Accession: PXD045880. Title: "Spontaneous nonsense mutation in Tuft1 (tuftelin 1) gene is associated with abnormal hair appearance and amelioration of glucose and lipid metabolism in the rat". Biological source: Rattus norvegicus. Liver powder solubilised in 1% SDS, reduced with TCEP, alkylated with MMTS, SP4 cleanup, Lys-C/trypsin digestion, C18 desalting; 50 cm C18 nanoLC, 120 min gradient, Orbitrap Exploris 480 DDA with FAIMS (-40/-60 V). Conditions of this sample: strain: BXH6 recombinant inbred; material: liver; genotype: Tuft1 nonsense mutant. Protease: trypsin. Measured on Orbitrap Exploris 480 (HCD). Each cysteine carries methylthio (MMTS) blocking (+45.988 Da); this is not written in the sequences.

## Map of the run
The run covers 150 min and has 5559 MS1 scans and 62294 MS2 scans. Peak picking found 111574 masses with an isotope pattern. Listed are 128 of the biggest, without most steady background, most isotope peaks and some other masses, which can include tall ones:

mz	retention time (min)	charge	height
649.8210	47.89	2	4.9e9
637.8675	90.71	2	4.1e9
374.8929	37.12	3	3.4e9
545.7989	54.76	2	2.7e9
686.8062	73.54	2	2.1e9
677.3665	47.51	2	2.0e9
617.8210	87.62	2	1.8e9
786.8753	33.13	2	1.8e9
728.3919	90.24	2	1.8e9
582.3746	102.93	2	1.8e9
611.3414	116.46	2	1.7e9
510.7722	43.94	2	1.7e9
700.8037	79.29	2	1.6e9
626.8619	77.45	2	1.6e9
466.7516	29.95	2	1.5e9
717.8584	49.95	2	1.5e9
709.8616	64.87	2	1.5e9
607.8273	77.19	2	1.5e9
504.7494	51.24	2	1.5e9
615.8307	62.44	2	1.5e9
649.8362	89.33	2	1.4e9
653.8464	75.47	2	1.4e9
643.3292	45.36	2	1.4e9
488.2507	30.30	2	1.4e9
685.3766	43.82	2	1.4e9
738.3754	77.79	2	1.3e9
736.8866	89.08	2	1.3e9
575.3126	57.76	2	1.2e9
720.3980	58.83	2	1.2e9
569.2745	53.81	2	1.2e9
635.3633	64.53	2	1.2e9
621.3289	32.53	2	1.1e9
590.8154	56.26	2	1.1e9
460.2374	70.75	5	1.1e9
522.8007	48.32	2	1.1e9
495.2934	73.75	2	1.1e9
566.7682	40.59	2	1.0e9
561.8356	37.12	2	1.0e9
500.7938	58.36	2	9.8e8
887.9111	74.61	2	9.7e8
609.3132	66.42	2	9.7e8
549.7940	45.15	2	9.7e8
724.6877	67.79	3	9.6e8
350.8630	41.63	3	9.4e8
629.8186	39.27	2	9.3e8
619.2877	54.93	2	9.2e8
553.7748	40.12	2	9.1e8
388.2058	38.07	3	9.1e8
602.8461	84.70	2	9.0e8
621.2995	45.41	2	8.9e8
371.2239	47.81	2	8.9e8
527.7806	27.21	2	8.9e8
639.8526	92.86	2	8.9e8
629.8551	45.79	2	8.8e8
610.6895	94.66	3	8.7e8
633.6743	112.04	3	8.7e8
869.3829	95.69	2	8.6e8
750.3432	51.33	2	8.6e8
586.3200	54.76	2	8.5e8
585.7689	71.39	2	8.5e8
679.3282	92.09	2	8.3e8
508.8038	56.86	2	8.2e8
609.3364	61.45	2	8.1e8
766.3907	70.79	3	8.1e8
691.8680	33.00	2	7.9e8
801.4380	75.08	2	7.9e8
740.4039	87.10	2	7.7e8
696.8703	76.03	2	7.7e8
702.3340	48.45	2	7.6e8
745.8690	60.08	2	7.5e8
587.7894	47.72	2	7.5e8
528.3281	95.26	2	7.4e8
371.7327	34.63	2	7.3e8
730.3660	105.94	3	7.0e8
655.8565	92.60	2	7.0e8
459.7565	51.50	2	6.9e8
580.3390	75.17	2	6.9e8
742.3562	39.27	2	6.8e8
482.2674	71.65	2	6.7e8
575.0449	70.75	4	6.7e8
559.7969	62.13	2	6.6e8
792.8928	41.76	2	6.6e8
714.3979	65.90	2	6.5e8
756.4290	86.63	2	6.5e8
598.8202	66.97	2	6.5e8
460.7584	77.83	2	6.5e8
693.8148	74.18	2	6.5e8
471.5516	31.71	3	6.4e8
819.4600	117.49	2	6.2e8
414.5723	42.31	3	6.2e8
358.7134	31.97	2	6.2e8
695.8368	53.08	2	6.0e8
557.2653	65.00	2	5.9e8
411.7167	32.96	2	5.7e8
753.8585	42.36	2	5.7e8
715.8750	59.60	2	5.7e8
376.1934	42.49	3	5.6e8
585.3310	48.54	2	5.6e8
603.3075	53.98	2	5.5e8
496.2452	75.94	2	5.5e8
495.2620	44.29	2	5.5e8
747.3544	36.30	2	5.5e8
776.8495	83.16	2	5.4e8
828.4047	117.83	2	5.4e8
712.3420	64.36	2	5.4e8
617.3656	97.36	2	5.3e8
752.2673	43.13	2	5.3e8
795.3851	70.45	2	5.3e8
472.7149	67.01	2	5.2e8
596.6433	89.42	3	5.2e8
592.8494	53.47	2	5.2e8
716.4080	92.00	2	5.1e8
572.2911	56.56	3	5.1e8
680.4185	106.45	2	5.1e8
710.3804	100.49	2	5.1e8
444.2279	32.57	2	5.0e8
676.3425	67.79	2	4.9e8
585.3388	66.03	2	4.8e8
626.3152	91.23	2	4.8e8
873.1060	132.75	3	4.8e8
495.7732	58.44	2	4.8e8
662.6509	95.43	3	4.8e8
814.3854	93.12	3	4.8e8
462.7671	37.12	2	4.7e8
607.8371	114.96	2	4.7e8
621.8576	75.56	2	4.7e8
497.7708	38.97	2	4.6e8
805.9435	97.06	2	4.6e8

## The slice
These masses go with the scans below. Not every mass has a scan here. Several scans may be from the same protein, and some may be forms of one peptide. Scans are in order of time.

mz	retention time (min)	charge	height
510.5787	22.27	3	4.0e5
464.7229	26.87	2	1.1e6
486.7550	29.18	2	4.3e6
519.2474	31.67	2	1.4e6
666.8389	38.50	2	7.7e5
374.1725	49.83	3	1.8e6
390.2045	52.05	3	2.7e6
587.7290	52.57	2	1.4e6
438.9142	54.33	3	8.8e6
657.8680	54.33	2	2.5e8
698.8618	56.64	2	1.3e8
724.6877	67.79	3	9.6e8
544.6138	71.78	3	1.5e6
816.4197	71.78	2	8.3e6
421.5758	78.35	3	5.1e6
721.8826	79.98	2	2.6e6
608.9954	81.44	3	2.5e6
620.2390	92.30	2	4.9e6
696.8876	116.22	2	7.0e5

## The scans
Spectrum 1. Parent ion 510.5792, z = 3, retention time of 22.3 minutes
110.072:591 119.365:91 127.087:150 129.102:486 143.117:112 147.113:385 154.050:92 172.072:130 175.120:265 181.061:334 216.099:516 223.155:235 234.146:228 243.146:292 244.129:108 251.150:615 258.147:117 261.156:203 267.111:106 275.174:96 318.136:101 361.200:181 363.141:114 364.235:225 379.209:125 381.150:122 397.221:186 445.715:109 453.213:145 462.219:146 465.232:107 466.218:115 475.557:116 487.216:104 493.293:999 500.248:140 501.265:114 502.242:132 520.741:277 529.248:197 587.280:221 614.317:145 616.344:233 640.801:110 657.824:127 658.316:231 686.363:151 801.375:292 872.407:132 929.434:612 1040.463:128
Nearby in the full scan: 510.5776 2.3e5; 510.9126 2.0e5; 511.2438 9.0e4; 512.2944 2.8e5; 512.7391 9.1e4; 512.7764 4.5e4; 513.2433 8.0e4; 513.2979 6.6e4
Ranked matches:
1. SQSGLQGADVSHESK (prob. 0.99)
Ions assigned: 147.11: y1 | 234.15: y2 | 500.25: y4 | 587.28: y5 | 801.38: y7 | 872.41: y8 | 929.43: y9 | 529.25: y10²⁺ | 657.82: y13²⁺ | 216.10: b2 | 658.32: b7 | 129.10: y1-H2O | 1040.46: y10-NH3 | 520.74: y10-NH3²⁺ | 258.15: internal SGL | 453.21: internal VSHE | 110.07: imm. H

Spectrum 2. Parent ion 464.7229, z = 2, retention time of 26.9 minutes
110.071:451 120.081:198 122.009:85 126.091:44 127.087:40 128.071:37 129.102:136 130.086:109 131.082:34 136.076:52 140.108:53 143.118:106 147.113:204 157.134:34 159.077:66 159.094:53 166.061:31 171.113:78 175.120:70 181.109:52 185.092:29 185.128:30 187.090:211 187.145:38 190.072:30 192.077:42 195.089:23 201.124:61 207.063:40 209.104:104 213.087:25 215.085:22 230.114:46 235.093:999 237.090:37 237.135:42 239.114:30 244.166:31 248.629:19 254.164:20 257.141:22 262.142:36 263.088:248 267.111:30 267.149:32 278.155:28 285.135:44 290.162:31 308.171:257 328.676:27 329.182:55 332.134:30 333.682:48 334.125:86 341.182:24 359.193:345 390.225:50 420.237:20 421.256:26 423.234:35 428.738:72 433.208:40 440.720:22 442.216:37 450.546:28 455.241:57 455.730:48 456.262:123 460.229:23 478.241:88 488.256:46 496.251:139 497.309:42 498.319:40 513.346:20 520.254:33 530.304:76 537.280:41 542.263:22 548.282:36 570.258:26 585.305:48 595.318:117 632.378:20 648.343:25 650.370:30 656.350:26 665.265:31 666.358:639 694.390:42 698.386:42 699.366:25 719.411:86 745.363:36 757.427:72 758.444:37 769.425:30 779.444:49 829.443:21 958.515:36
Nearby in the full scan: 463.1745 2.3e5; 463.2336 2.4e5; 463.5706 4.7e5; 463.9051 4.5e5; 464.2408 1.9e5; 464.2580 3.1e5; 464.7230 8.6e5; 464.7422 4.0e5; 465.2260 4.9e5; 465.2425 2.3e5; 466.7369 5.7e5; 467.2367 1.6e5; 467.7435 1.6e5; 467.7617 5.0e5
Ranked matches:
1. CLAVHPDK (prob. 0.99)
Ions assigned: 147.11: y1 | 262.14: y2 | 359.19: y3 | 496.25: y4 | 248.63: y4²⁺ | 595.32: y5 | 666.36: y6 | 333.68: y6²⁺ | 779.44: y7 | 390.23: y7²⁺ | 263.09: b2 | 334.13: b3 | 570.26: b5 | 129.10: y1-H2O | 130.09: y1-NH3 | 341.18: y3-H2O | 478.24: y4-H2O | 648.34: y6-H2O | 122.01: a1 | 235.09: a2 | 143.12: internal AV-CO | 157.13: internal LA-CO | 171.11: internal AV | 185.09: internal PD-CO | 185.13: internal LA | 213.09: internal PD | 237.14: internal VH | 308.17: internal AVH | 421.26: internal LAVH | 110.07: imm. H

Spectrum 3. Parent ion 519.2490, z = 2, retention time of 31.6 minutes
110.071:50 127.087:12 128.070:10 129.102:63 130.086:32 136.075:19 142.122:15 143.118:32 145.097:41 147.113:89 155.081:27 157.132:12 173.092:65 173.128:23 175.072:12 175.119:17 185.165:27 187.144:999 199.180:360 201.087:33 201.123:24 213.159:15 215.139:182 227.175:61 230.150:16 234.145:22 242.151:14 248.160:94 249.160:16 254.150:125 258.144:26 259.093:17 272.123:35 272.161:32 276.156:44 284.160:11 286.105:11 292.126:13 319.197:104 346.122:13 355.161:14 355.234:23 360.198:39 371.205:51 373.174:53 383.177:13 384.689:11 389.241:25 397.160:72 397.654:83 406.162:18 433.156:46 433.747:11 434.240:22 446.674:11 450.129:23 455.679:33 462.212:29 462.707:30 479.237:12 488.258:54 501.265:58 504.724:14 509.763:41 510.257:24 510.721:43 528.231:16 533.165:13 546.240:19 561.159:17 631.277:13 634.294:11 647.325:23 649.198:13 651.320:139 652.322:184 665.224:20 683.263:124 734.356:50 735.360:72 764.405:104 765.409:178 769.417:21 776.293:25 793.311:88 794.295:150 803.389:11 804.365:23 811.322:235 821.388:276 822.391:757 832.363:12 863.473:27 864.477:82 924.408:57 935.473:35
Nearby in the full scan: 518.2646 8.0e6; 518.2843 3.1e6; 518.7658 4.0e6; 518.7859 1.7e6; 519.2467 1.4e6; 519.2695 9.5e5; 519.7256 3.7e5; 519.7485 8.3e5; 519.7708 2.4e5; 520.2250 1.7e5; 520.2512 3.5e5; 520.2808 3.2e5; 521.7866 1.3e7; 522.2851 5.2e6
Ranked matches:
1. LIQYCHSK (prob. 0.99)
Ions assigned: 147.11: y1 | 234.15: y2 | 371.21: y3 | 683.26: y5 | 811.32: y6 | 406.16: y6²⁺ | 924.41: y7 | 462.71: y7²⁺ | 227.18: b2 | 355.23: b3 | 129.10: y1-H2O | 130.09: y1-NH3 | 793.31: y6-H2O | 794.30: y6-NH3 | 397.16: y6-H2O²⁺ | 397.65: y6-NH3²⁺ | 501.27: b4-NH3 | 199.18: a2 | 450.13: internal YCH | 110.07: imm. H | 136.08: imm. Y
Probably co-isolated: TLSSEELEK (2+), giving 215.14: b2 | 276.16: y2 | 389.24: y3 | 647.33: y5 | 734.36: y6 | 821.39: y7

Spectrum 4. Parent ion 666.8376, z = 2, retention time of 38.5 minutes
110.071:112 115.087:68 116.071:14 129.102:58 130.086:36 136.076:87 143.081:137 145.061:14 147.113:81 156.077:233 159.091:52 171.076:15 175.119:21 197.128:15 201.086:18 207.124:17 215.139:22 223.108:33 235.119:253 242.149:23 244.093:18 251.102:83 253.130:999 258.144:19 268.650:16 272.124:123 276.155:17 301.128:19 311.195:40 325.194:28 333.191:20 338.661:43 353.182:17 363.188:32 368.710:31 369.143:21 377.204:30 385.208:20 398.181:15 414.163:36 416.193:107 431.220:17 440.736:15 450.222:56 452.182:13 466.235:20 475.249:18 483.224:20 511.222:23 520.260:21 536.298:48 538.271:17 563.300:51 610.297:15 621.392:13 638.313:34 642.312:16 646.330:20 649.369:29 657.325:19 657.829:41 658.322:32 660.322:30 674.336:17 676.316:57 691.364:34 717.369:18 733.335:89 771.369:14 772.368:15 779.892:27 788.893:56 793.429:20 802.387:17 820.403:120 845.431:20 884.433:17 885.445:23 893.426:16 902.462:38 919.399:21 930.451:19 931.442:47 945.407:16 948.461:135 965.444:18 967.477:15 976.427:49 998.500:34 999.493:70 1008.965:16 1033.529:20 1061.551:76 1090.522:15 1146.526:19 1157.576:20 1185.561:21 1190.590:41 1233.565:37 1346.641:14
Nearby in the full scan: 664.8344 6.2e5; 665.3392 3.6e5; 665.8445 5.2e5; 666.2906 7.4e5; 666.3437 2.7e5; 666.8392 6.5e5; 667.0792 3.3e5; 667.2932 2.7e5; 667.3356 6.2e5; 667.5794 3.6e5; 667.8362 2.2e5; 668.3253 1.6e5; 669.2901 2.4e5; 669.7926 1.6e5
Ranked matches:
1. AAELQEQLSSEK (prob. 0.99)
Ions assigned: 147.11: y1 | 276.16: y2 | 363.19: y3 | 450.22: y4 | 563.30: y5 | 691.36: y6 | 820.40: y7 | 948.46: y8 | 1061.55: y9 | 1190.59: y10 | 143.08: b2 | 272.12: b3 | 385.21: b4 | 642.31: b6 | 129.10: y1-H2O | 130.09: y1-NH3 | 258.14: y2-H2O | 674.34: y6-NH3 | 802.39: y7-H2O | 930.45: y8-H2O | 931.44: y8-NH3 | 115.09: a2 | 657.83: prec-H2O²⁺ | 658.32: prec-NH3²⁺

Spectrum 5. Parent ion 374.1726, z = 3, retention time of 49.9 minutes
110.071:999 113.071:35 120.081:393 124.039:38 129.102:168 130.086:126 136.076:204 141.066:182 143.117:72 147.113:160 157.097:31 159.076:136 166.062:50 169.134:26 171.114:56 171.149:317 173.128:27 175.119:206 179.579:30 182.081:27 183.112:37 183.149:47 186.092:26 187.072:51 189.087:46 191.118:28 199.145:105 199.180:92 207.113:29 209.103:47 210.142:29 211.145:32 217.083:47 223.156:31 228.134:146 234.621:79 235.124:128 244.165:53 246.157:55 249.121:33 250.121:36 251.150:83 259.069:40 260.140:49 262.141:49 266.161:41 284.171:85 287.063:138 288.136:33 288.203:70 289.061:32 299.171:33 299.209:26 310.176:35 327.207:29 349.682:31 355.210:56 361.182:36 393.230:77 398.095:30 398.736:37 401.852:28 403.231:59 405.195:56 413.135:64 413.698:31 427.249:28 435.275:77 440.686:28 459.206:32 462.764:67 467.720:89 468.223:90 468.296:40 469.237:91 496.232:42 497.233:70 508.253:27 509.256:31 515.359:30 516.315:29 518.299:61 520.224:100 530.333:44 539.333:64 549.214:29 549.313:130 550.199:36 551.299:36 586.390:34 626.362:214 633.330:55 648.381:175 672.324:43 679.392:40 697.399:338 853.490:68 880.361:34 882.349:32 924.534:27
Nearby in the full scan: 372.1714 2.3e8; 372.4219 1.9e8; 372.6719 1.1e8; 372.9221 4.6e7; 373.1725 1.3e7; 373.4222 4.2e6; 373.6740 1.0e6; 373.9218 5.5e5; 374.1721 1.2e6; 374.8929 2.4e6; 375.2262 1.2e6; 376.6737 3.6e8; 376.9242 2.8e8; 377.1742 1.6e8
Ranked matches:
1. GECHVNFIR (prob. 0.99)
Ions assigned: 175.12: y1 | 288.20: y2 | 435.28: y3 | 549.31: y4 | 648.38: y5 | 393.23: y6²⁺ | 467.72: y7²⁺ | 187.07: b2 | 459.21: y7-NH3²⁺ | 159.08: a2 | 110.07: imm. H | 120.08: imm. F | 468.22: y7²⁺ iso1
Probably co-isolated: VVAGVASALAHK (3+), giving 147.11: y1 | 199.15: b2 | 284.17: y2 | 355.21: y3 | 468.30: y4 | 539.33: y5 | 626.36: y6 | 697.40: y7 | 853.49: y9

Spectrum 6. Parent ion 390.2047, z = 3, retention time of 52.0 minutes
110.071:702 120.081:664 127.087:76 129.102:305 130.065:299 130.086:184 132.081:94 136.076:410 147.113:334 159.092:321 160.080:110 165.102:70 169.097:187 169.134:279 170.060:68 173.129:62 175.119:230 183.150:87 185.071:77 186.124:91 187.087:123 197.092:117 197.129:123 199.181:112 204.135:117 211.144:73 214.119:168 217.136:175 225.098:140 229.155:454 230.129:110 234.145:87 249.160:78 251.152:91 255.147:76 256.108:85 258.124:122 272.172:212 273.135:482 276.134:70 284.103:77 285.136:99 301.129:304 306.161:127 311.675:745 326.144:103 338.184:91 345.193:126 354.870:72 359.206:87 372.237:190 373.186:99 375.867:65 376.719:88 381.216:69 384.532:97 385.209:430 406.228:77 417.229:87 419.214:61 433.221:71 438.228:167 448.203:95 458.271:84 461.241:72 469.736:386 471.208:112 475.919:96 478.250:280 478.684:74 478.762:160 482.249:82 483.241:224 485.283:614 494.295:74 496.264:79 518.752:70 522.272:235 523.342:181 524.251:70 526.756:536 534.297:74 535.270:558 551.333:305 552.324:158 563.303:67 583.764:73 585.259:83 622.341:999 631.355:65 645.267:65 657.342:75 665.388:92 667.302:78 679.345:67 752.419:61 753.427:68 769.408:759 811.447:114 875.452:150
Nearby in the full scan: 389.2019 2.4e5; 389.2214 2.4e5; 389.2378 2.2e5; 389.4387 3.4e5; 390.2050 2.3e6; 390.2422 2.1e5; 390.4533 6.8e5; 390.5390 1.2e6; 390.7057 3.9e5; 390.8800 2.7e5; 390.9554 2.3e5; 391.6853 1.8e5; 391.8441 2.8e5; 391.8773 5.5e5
Ranked matches:
1. VNWFHVNPR (prob. 0.99)
Ions assigned: 175.12: y1 | 272.17: y2 | 485.28: y4 | 622.34: y5 | 311.68: y5²⁺ | 769.41: y6 | 385.21: y6²⁺ | 478.25: y7²⁺ | 535.27: y8²⁺ | 214.12: b2 | 255.15: y2-NH3 | 469.74: y7-NH3²⁺ | 526.76: y8-NH3²⁺ | 197.09: b2-NH3 | 667.30: b5-NH3 | 186.12: a2 | 384.53: prec-NH3³⁺ | 273.14: internal NW-CO | 285.14: internal FH | 301.13: internal NW | 585.26: internal NWFH | 110.07: imm. H | 120.08: imm. F | 159.09: imm. W

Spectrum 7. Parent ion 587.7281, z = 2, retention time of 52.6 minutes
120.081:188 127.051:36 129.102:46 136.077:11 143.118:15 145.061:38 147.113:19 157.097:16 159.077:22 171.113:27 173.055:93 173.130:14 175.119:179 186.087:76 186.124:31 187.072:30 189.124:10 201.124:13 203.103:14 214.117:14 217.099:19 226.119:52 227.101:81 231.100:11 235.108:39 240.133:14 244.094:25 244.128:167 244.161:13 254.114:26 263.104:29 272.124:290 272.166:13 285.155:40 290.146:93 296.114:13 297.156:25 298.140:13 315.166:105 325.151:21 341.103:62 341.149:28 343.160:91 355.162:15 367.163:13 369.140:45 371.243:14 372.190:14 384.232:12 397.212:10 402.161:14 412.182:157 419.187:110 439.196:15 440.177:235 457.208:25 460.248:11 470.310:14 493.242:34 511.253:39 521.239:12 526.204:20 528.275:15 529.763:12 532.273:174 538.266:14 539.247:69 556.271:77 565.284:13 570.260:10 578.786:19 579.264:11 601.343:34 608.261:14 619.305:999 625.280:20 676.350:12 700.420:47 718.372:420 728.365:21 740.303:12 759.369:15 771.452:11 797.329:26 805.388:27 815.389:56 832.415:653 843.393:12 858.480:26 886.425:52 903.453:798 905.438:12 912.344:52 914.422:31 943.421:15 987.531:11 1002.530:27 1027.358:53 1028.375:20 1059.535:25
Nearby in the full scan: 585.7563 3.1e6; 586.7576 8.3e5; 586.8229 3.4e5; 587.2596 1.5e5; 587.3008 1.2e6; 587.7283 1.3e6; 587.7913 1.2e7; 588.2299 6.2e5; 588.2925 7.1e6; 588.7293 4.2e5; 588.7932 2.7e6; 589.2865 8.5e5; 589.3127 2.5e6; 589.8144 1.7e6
Ranked matches:
1. FDDGDVTECK (prob. 0.90)
Ions assigned: 147.11: y1 | 296.11: y2 | 526.20: y4 | 625.28: y5 | 740.30: y6 | 797.33: y7 | 912.34: y8 | 1027.36: y9 | 263.10: b2 | 129.10: y1-H2O | 235.11: a2 | 120.08: imm. F
Probably co-isolated: GEESAVMVVPR (2+), giving 175.12: y1 | 187.07: b2 | 371.24: y3 | 470.31: y4 | 700.42: y6 | 987.53: y9

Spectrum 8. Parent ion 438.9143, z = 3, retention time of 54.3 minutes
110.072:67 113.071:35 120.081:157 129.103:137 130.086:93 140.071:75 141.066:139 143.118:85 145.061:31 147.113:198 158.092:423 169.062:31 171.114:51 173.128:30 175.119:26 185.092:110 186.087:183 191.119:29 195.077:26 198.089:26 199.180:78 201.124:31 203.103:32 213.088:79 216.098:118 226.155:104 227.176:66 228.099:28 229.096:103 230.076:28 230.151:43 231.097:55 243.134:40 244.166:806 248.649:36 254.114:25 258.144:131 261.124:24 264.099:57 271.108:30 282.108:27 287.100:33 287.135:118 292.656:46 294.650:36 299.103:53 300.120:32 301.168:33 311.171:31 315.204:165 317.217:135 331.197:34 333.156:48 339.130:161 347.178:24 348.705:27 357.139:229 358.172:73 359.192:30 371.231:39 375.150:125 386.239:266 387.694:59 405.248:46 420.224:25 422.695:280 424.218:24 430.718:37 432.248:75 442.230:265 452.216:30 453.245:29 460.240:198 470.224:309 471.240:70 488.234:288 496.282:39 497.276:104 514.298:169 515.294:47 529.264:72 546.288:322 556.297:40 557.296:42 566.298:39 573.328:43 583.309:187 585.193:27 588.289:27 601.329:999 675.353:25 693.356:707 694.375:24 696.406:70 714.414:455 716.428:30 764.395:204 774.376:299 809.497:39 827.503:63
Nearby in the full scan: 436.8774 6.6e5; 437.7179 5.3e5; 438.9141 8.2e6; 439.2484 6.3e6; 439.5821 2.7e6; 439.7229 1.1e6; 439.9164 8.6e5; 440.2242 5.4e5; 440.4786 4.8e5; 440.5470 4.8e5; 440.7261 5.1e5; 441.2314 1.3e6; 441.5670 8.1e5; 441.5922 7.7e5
Ranked matches:
1. ETSGIILSQAAPK (prob. 0.99)
Ions assigned: 147.11: y1 | 244.17: y2 | 315.20: y3 | 386.24: y4 | 514.30: y5 | 301.17: y6²⁺ | 827.50: y8 | 231.10: b2 | 375.15: b4 | 488.23: b5 | 129.10: y1-H2O | 130.09: y1-NH3 | 226.16: y2-H2O | 497.28: y5-NH3 | 292.66: y6-NH3²⁺ | 348.71: y7-H2O²⁺ | 809.50: y8-H2O | 405.25: y8-H2O²⁺ | 213.09: b2-H2O | 300.12: b3-H2O | 357.14: b4-H2O | 470.22: b5-H2O | 583.31: b6-H2O | 203.10: a2 | 460.24: a5 | 143.12: internal GI-CO | 145.06: internal SG | 171.11: internal GI | 173.13: internal LS-CO | 198.09: internal SQ-H2O | 199.18: internal II-CO | 201.12: internal LS | 216.10: internal SQ | 227.18: internal II | 258.14: internal SGI | 287.14: internal SQA | 358.17: internal SQAA | 359.19: internal TSGI | 371.23: internal SGII

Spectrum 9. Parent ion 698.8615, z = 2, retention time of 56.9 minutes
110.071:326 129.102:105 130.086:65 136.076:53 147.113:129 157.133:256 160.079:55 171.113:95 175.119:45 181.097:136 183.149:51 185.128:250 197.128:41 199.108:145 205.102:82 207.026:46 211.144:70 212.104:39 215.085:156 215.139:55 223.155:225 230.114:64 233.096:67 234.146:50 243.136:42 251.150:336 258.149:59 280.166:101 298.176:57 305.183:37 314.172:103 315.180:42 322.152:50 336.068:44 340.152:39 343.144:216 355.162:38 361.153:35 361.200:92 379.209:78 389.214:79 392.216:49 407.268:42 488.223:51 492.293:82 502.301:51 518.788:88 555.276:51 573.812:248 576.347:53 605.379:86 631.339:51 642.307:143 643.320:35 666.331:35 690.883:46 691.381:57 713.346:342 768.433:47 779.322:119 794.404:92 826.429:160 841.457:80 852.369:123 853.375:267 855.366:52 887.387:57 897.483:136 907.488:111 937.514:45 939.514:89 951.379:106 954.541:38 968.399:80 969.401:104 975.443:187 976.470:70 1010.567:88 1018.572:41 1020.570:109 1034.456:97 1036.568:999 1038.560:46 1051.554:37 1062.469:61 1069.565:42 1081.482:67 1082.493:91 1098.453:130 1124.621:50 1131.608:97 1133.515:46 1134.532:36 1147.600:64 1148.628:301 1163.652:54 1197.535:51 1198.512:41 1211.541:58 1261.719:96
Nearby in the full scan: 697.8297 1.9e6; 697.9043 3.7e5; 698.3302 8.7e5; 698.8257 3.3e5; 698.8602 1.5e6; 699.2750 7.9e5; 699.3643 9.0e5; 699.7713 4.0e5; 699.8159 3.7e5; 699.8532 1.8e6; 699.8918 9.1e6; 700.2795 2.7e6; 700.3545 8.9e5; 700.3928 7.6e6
Ranked matches:
1. MTQPLIASYSASK (prob. 0.99)
Ions assigned: 147.11: y1 | 234.15: y2 | 305.18: y3 | 392.22: y4 | 555.28: y5 | 642.31: y6 | 713.35: y7 | 826.43: y8 | 939.51: y9 | 1036.57: y10 | 518.79: y10²⁺ | 233.10: b2 | 361.15: b3 | 129.10: y1-H2O | 130.09: y1-NH3 | 1018.57: y10-H2O | 1147.60: y11-NH3 | 573.81: y11-H2O²⁺ | 215.09: b2-H2O | 343.14: b3-H2O | 205.10: a2 | 136.08: imm. Y

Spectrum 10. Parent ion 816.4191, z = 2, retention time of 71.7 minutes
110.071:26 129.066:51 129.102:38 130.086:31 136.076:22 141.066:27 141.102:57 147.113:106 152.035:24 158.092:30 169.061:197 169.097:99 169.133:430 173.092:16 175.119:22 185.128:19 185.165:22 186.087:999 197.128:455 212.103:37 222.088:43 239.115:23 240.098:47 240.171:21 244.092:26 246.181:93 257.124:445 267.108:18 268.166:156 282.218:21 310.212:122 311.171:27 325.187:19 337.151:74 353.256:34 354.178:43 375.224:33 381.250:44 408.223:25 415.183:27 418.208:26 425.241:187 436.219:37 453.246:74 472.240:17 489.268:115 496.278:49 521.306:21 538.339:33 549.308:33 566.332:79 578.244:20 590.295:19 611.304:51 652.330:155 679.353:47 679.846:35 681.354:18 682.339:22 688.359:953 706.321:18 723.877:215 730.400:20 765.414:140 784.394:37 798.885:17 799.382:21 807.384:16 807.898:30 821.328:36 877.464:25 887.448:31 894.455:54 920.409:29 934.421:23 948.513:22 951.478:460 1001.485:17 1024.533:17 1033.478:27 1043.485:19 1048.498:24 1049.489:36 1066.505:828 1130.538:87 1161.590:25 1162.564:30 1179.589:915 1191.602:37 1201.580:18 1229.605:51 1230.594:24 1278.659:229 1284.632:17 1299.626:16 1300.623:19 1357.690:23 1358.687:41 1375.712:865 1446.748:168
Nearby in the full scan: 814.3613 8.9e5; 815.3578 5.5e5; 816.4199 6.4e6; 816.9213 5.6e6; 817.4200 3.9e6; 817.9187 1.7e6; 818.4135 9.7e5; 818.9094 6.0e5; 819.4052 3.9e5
Ranked matches:
1. GQAPVIDGELYNEVK (prob. 0.99)
Ions assigned: 147.11: y1 | 246.18: y2 | 375.22: y3 | 489.27: y4 | 652.33: y5 | 765.41: y6 | 894.46: y7 | 951.48: y8 | 1066.51: y9 | 1179.59: y10 | 590.30: y10²⁺ | 1278.66: y11 | 1375.71: y12 | 688.36: y12²⁺ | 1446.75: y13 | 723.88: y13²⁺ | 186.09: b2 | 257.12: b3 | 354.18: b4 | 453.25: b5 | 566.33: b6 | 681.35: b7 | 129.10: y1-H2O | 130.09: y1-NH3 | 472.24: y4-NH3 | 1048.50: y9-H2O | 1162.56: y10-NH3 | 1357.69: y12-H2O | 1358.69: y12-NH3 | 679.35: y12-H2O²⁺ | 679.85: y12-NH3²⁺ | 169.06: b2-NH3 | 239.12: b3-H2O | 240.10: b3-NH3 | 337.15: b4-NH3 | 436.22: b5-NH3 | 549.31: b6-NH3 | 158.09: a2 | 538.34: a6 | 807.90: prec-NH3²⁺ | 141.10: internal AP-CO | 169.10: internal AP | 169.13: internal PV-CO | 197.13: internal PV | 244.09: internal NE | 268.17: internal APV | 310.21: internal PVI | 381.25: internal APVI | 415.18: internal IDGE | 425.24: internal PVID | 611.30: internal PVIDGE | 136.08: imm. Y

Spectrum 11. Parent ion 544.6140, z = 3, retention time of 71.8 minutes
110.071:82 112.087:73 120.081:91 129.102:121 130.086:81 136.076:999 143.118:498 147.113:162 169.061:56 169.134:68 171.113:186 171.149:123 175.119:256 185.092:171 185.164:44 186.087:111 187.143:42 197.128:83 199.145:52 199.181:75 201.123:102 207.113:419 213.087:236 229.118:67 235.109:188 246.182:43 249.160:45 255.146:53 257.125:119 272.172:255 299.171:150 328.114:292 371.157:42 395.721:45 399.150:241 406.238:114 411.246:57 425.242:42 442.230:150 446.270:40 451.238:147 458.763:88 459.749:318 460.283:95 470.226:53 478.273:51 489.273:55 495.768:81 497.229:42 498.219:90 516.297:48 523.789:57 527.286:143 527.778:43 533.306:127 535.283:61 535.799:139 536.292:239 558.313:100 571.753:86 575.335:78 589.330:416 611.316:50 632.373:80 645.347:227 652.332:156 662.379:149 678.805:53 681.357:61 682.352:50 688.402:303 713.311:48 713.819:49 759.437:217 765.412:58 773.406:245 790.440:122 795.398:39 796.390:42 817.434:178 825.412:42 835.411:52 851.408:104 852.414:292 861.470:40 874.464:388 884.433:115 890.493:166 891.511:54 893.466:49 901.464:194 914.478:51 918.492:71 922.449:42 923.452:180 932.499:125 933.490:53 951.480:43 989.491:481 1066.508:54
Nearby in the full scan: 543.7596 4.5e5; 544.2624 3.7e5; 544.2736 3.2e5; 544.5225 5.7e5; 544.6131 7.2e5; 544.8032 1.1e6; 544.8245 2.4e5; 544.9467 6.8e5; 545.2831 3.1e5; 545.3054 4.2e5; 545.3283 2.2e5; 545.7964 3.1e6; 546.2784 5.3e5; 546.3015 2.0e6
The same neutral mass as scan 10, at another charge and at about the same time. Recurring here: that scan's b7, y1, y2, y4, y5, y6, y8 and y9.
Ranked matches:
1. GQAPVIDGELYNEVK (prob. 0.90)
Ions assigned: 147.11: y1 | 246.18: y2 | 489.27: y4 | 652.33: y5 | 765.41: y6 | 951.48: y8 | 1066.51: y9 | 186.09: b2 | 257.13: b3 | 681.36: b7 | 129.10: y1-H2O | 130.09: y1-NH3 | 169.06: b2-NH3 | 136.08: imm. Y

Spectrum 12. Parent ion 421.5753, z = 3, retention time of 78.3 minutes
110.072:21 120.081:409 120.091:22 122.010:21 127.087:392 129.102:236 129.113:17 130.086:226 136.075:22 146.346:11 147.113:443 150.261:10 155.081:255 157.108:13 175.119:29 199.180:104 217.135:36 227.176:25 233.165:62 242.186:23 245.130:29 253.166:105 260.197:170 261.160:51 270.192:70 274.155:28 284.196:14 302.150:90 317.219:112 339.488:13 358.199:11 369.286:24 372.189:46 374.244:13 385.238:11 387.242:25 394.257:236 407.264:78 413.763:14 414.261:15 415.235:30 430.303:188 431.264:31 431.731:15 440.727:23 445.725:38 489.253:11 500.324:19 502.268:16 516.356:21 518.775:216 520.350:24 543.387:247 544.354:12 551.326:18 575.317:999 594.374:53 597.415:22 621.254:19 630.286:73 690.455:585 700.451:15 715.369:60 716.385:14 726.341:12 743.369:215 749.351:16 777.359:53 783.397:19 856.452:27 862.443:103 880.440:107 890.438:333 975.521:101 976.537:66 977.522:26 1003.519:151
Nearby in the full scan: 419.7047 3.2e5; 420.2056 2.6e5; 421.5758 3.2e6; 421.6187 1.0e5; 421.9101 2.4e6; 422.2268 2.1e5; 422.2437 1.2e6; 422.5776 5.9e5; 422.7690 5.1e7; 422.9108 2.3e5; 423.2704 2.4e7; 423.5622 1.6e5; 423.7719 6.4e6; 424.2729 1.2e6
Ranked matches:
1. ILRPGGCLFLK (prob. 0.99)
Ions assigned: 147.11: y1 | 260.20: y2 | 407.26: y3 | 520.35: y4 | 783.40: y7 | 880.44: y8 | 440.73: y8²⁺ | 518.78: y9²⁺ | 575.32: y10²⁺ | 227.18: b2 | 594.37: b6 | 743.37: b7 | 372.19: b7²⁺ | 856.45: b8 | 1003.52: b9 | 502.27: b9²⁺ | 129.10: y1-H2O | 130.09: y1-NH3 | 242.19: y2-H2O | 726.34: b7-NH3 | 199.18: a2 | 715.37: a7 | 975.52: a9 | 127.09: internal PG-CO | 155.08: internal PG | 233.17: internal LF-CO | 261.16: internal LF | 270.19: internal LR | 374.24: internal LFL | 621.25: internal PGGCLF | 120.08: imm. F | 129.11: imm. R

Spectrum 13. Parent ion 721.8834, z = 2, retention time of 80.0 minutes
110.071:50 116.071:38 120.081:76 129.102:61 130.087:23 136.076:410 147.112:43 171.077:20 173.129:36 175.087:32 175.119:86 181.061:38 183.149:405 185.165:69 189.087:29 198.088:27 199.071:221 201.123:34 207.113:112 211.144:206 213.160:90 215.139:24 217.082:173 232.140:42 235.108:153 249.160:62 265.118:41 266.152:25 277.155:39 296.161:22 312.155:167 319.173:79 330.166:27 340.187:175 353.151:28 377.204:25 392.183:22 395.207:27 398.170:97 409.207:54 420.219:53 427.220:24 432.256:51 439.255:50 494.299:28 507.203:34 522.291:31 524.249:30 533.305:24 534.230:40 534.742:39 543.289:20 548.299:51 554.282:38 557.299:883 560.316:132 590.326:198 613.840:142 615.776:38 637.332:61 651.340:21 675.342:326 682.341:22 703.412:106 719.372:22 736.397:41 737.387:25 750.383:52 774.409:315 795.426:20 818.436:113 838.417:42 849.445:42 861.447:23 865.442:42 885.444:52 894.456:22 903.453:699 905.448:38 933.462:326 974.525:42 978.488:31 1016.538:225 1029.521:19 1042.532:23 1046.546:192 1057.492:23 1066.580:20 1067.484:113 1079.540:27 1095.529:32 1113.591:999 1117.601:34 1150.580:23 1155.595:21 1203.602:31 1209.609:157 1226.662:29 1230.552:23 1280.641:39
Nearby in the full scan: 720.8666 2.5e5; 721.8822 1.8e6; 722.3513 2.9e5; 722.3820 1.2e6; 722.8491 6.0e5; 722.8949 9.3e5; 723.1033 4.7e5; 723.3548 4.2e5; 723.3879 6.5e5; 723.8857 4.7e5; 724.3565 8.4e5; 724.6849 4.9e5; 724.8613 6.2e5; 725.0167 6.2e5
Ranked matches:
1. ESLPIEVDQLSGR (prob. 0.99)
Ions assigned: 175.12: y1 | 232.14: y2 | 319.17: y3 | 432.26: y4 | 560.32: y5 | 675.34: y6 | 774.41: y7 | 903.45: y8 | 1016.54: y9 | 1113.59: y10 | 557.30: y10²⁺ | 613.84: y11²⁺ | 217.08: b2 | 330.17: b3 | 427.22: b4 | 543.29: y5-NH3 | 885.44: y8-H2O | 548.30: y10-H2O²⁺ | 199.07: b2-H2O | 312.16: b3-H2O | 409.21: b4-H2O | 522.29: b5-H2O | 651.34: b6-H2O | 189.09: a2 | 173.13: internal SL-CO | 183.15: internal LP-CO | 201.12: internal SL | 211.14: internal LP | 340.19: internal PIE | 439.26: internal PIEV | 554.28: internal PIEVD | 682.34: internal PIEVDQ

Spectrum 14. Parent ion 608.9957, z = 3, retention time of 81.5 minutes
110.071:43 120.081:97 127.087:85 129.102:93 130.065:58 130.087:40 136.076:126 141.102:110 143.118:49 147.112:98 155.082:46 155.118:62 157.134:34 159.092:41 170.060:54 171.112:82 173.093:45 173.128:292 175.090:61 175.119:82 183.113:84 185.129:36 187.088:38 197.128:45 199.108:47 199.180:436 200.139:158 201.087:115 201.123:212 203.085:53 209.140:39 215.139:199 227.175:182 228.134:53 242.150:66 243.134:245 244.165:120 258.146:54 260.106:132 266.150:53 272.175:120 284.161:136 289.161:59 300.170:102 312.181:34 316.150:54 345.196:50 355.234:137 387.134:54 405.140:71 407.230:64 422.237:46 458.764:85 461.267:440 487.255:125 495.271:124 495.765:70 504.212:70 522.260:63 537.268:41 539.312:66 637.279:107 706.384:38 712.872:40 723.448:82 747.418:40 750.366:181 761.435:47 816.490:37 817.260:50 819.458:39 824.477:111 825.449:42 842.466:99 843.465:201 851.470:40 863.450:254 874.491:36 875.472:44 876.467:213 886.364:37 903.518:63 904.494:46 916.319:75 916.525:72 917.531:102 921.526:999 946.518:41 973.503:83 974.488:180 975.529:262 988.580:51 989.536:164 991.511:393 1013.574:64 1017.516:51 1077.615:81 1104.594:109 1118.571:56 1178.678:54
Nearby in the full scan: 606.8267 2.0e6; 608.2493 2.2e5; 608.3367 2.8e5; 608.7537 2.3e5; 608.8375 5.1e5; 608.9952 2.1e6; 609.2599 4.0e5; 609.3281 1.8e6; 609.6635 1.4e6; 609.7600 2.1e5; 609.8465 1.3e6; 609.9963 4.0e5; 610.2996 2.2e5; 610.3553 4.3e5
Ranked matches:
1. LSTVDMTGVPTLANLHR (prob. 0.99)
Ions assigned: 175.12: y1 | 312.18: y2 | 539.31: y4 | 824.48: y7 | 921.53: y8 | 461.27: y8²⁺ | 1077.62: y10 | 1178.68: y11 | 712.87: y13²⁺ | 201.12: b2 | 903.52: y8-H2O | 904.49: y8-NH3 | 183.11: b2-H2O | 284.16: b3-H2O | 173.13: a2 | 258.15: internal TGV | 316.15: internal TVD | 110.07: imm. H
Probably co-isolated: IIQLLDDYPK (2+), giving 147.11: y1 | 227.18: b2 | 244.17: y2 | 355.23: b3 | 407.23: y3 | 522.26: y4 | 637.28: y5 | 750.37: y6 | 863.45: y7 | 991.51: y8 | 1104.59: y9

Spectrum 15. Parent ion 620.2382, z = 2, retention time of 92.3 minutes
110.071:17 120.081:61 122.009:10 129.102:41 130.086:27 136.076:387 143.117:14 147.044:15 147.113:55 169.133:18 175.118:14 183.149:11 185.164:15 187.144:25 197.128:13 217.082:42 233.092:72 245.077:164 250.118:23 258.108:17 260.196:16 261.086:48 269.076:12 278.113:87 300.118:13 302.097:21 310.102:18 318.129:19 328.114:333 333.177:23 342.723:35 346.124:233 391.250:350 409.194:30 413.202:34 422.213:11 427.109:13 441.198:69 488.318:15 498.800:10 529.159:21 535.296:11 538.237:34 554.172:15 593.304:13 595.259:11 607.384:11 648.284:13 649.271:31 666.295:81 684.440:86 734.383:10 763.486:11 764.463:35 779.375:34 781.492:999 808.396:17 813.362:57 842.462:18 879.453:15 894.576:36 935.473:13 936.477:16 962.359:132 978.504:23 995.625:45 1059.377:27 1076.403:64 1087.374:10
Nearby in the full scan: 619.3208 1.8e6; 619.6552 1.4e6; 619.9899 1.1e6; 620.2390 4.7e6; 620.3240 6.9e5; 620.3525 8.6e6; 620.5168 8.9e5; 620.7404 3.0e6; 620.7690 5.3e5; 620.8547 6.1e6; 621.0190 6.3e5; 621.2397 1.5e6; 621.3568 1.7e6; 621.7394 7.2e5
Ranked matches:
1. YNCFQECLK (prob. 0.99)
Ions assigned: 147.11: y1 | 260.20: y2 | 409.19: y3 | 538.24: y4 | 666.30: y5 | 813.36: y6 | 962.36: y7 | 1076.40: y8 | 278.11: b2 | 427.11: b3 | 129.10: y1-H2O | 130.09: y1-NH3 | 648.28: y5-H2O | 649.27: y5-NH3 | 1059.38: y8-NH3 | 261.09: b2-NH3 | 250.12: a2 | 554.17: internal CFQE | 120.08: imm. F | 136.08: imm. Y
Probably co-isolated: VNHALSEGLGVIACIGEK (3+), giving 333.18: y3 | 422.21: b4 | 535.30: b5 | 595.26: y5 | 779.38: y7 | 808.40: b8 | 935.47: y9 | 978.50: b10

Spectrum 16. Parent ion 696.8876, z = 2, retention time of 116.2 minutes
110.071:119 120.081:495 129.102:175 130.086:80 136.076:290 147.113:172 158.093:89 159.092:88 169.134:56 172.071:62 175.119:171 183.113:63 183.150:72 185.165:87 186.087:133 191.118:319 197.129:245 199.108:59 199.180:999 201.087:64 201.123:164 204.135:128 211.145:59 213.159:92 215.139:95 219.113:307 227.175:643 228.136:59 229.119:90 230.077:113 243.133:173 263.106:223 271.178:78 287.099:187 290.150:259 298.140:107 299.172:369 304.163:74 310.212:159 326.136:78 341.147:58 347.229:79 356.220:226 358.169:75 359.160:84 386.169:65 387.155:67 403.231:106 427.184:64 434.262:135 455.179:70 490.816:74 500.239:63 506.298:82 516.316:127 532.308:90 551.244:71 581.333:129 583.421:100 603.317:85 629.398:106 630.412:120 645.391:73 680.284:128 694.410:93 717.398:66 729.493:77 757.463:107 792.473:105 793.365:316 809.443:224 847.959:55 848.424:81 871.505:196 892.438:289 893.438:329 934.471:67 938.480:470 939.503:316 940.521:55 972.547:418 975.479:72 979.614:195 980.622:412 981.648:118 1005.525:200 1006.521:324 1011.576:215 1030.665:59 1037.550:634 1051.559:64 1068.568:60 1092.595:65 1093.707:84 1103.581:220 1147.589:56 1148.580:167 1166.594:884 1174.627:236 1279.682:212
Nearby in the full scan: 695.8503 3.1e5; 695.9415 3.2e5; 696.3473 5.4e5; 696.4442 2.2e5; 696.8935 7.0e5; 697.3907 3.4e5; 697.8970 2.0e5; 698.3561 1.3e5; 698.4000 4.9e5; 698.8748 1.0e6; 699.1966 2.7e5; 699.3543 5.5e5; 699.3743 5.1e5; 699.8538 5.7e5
Ranked matches:
1. ILEVEDLFSSLK (prob. 0.99)
Ions assigned: 147.11: y1 | 347.23: y3 | 434.26: y4 | 581.33: y5 | 694.41: y6 | 809.44: y7 | 938.48: y8 | 1037.55: y9 | 1166.59: y10 | 1279.68: y11 | 227.18: b2 | 356.22: b3 | 129.10: y1-H2O | 130.09: y1-NH3 | 1148.58: y10-H2O | 199.18: a2 | 120.08: imm. F

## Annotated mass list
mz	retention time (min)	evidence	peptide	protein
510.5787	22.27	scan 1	SQSGLQGADVSHESK	Akap9
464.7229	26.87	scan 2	CLAVHPDK	Eml4
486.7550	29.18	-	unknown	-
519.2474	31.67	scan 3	LIQYCHSK	Akr1b7
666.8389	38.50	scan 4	AAELQEQLSSEK	Akap9
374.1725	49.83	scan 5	GECHVNFIR	Manba
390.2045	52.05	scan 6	VNWFHVNPR	Manba
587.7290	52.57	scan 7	FDDGDVTECK	Usp9x
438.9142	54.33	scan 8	ETSGIILSQAAPK	Hsd11b1
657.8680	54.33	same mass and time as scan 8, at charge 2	ETSGIILSQAAPK	Hsd11b1
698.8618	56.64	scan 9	MTQPLIASYSASK	Hsd11b1
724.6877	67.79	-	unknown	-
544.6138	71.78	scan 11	GQAPVIDGELYNEVK	Nudc
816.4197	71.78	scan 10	GQAPVIDGELYNEVK	Nudc
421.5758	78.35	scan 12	ILRPGGCLFLK	Ciapin1
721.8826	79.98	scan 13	ESLPIEVDQLSGR	Oxr1
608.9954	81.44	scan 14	LSTVDMTGVPTLANLHR	Ptpmt1
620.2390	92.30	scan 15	YNCFQECLK	Iars1
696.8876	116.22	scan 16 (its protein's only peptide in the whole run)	ILEVEDLFSSLK	Pals1 (rests on one peptide)

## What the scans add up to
- Scans 1 and 4: 2 peptides of A-kinase anchoring protein 9 (Akap9, A0A0G2K548). These scans cover residues 1272-1286 and 3090-3101 of its 3847 residues.
- Scans 5 and 6: 2 peptides of Beta-mannosidase (Manba, Q4FZV0). These scans cover residues 174-182 and 464-472 of its 881 residues.
- Scans 8 and 9: 2 peptides of 11-beta-hydroxysteroid dehydrogenase 1 (Hsd11b1, P16232). These scans cover residues 171-183 and 222-234 of its 288 residues.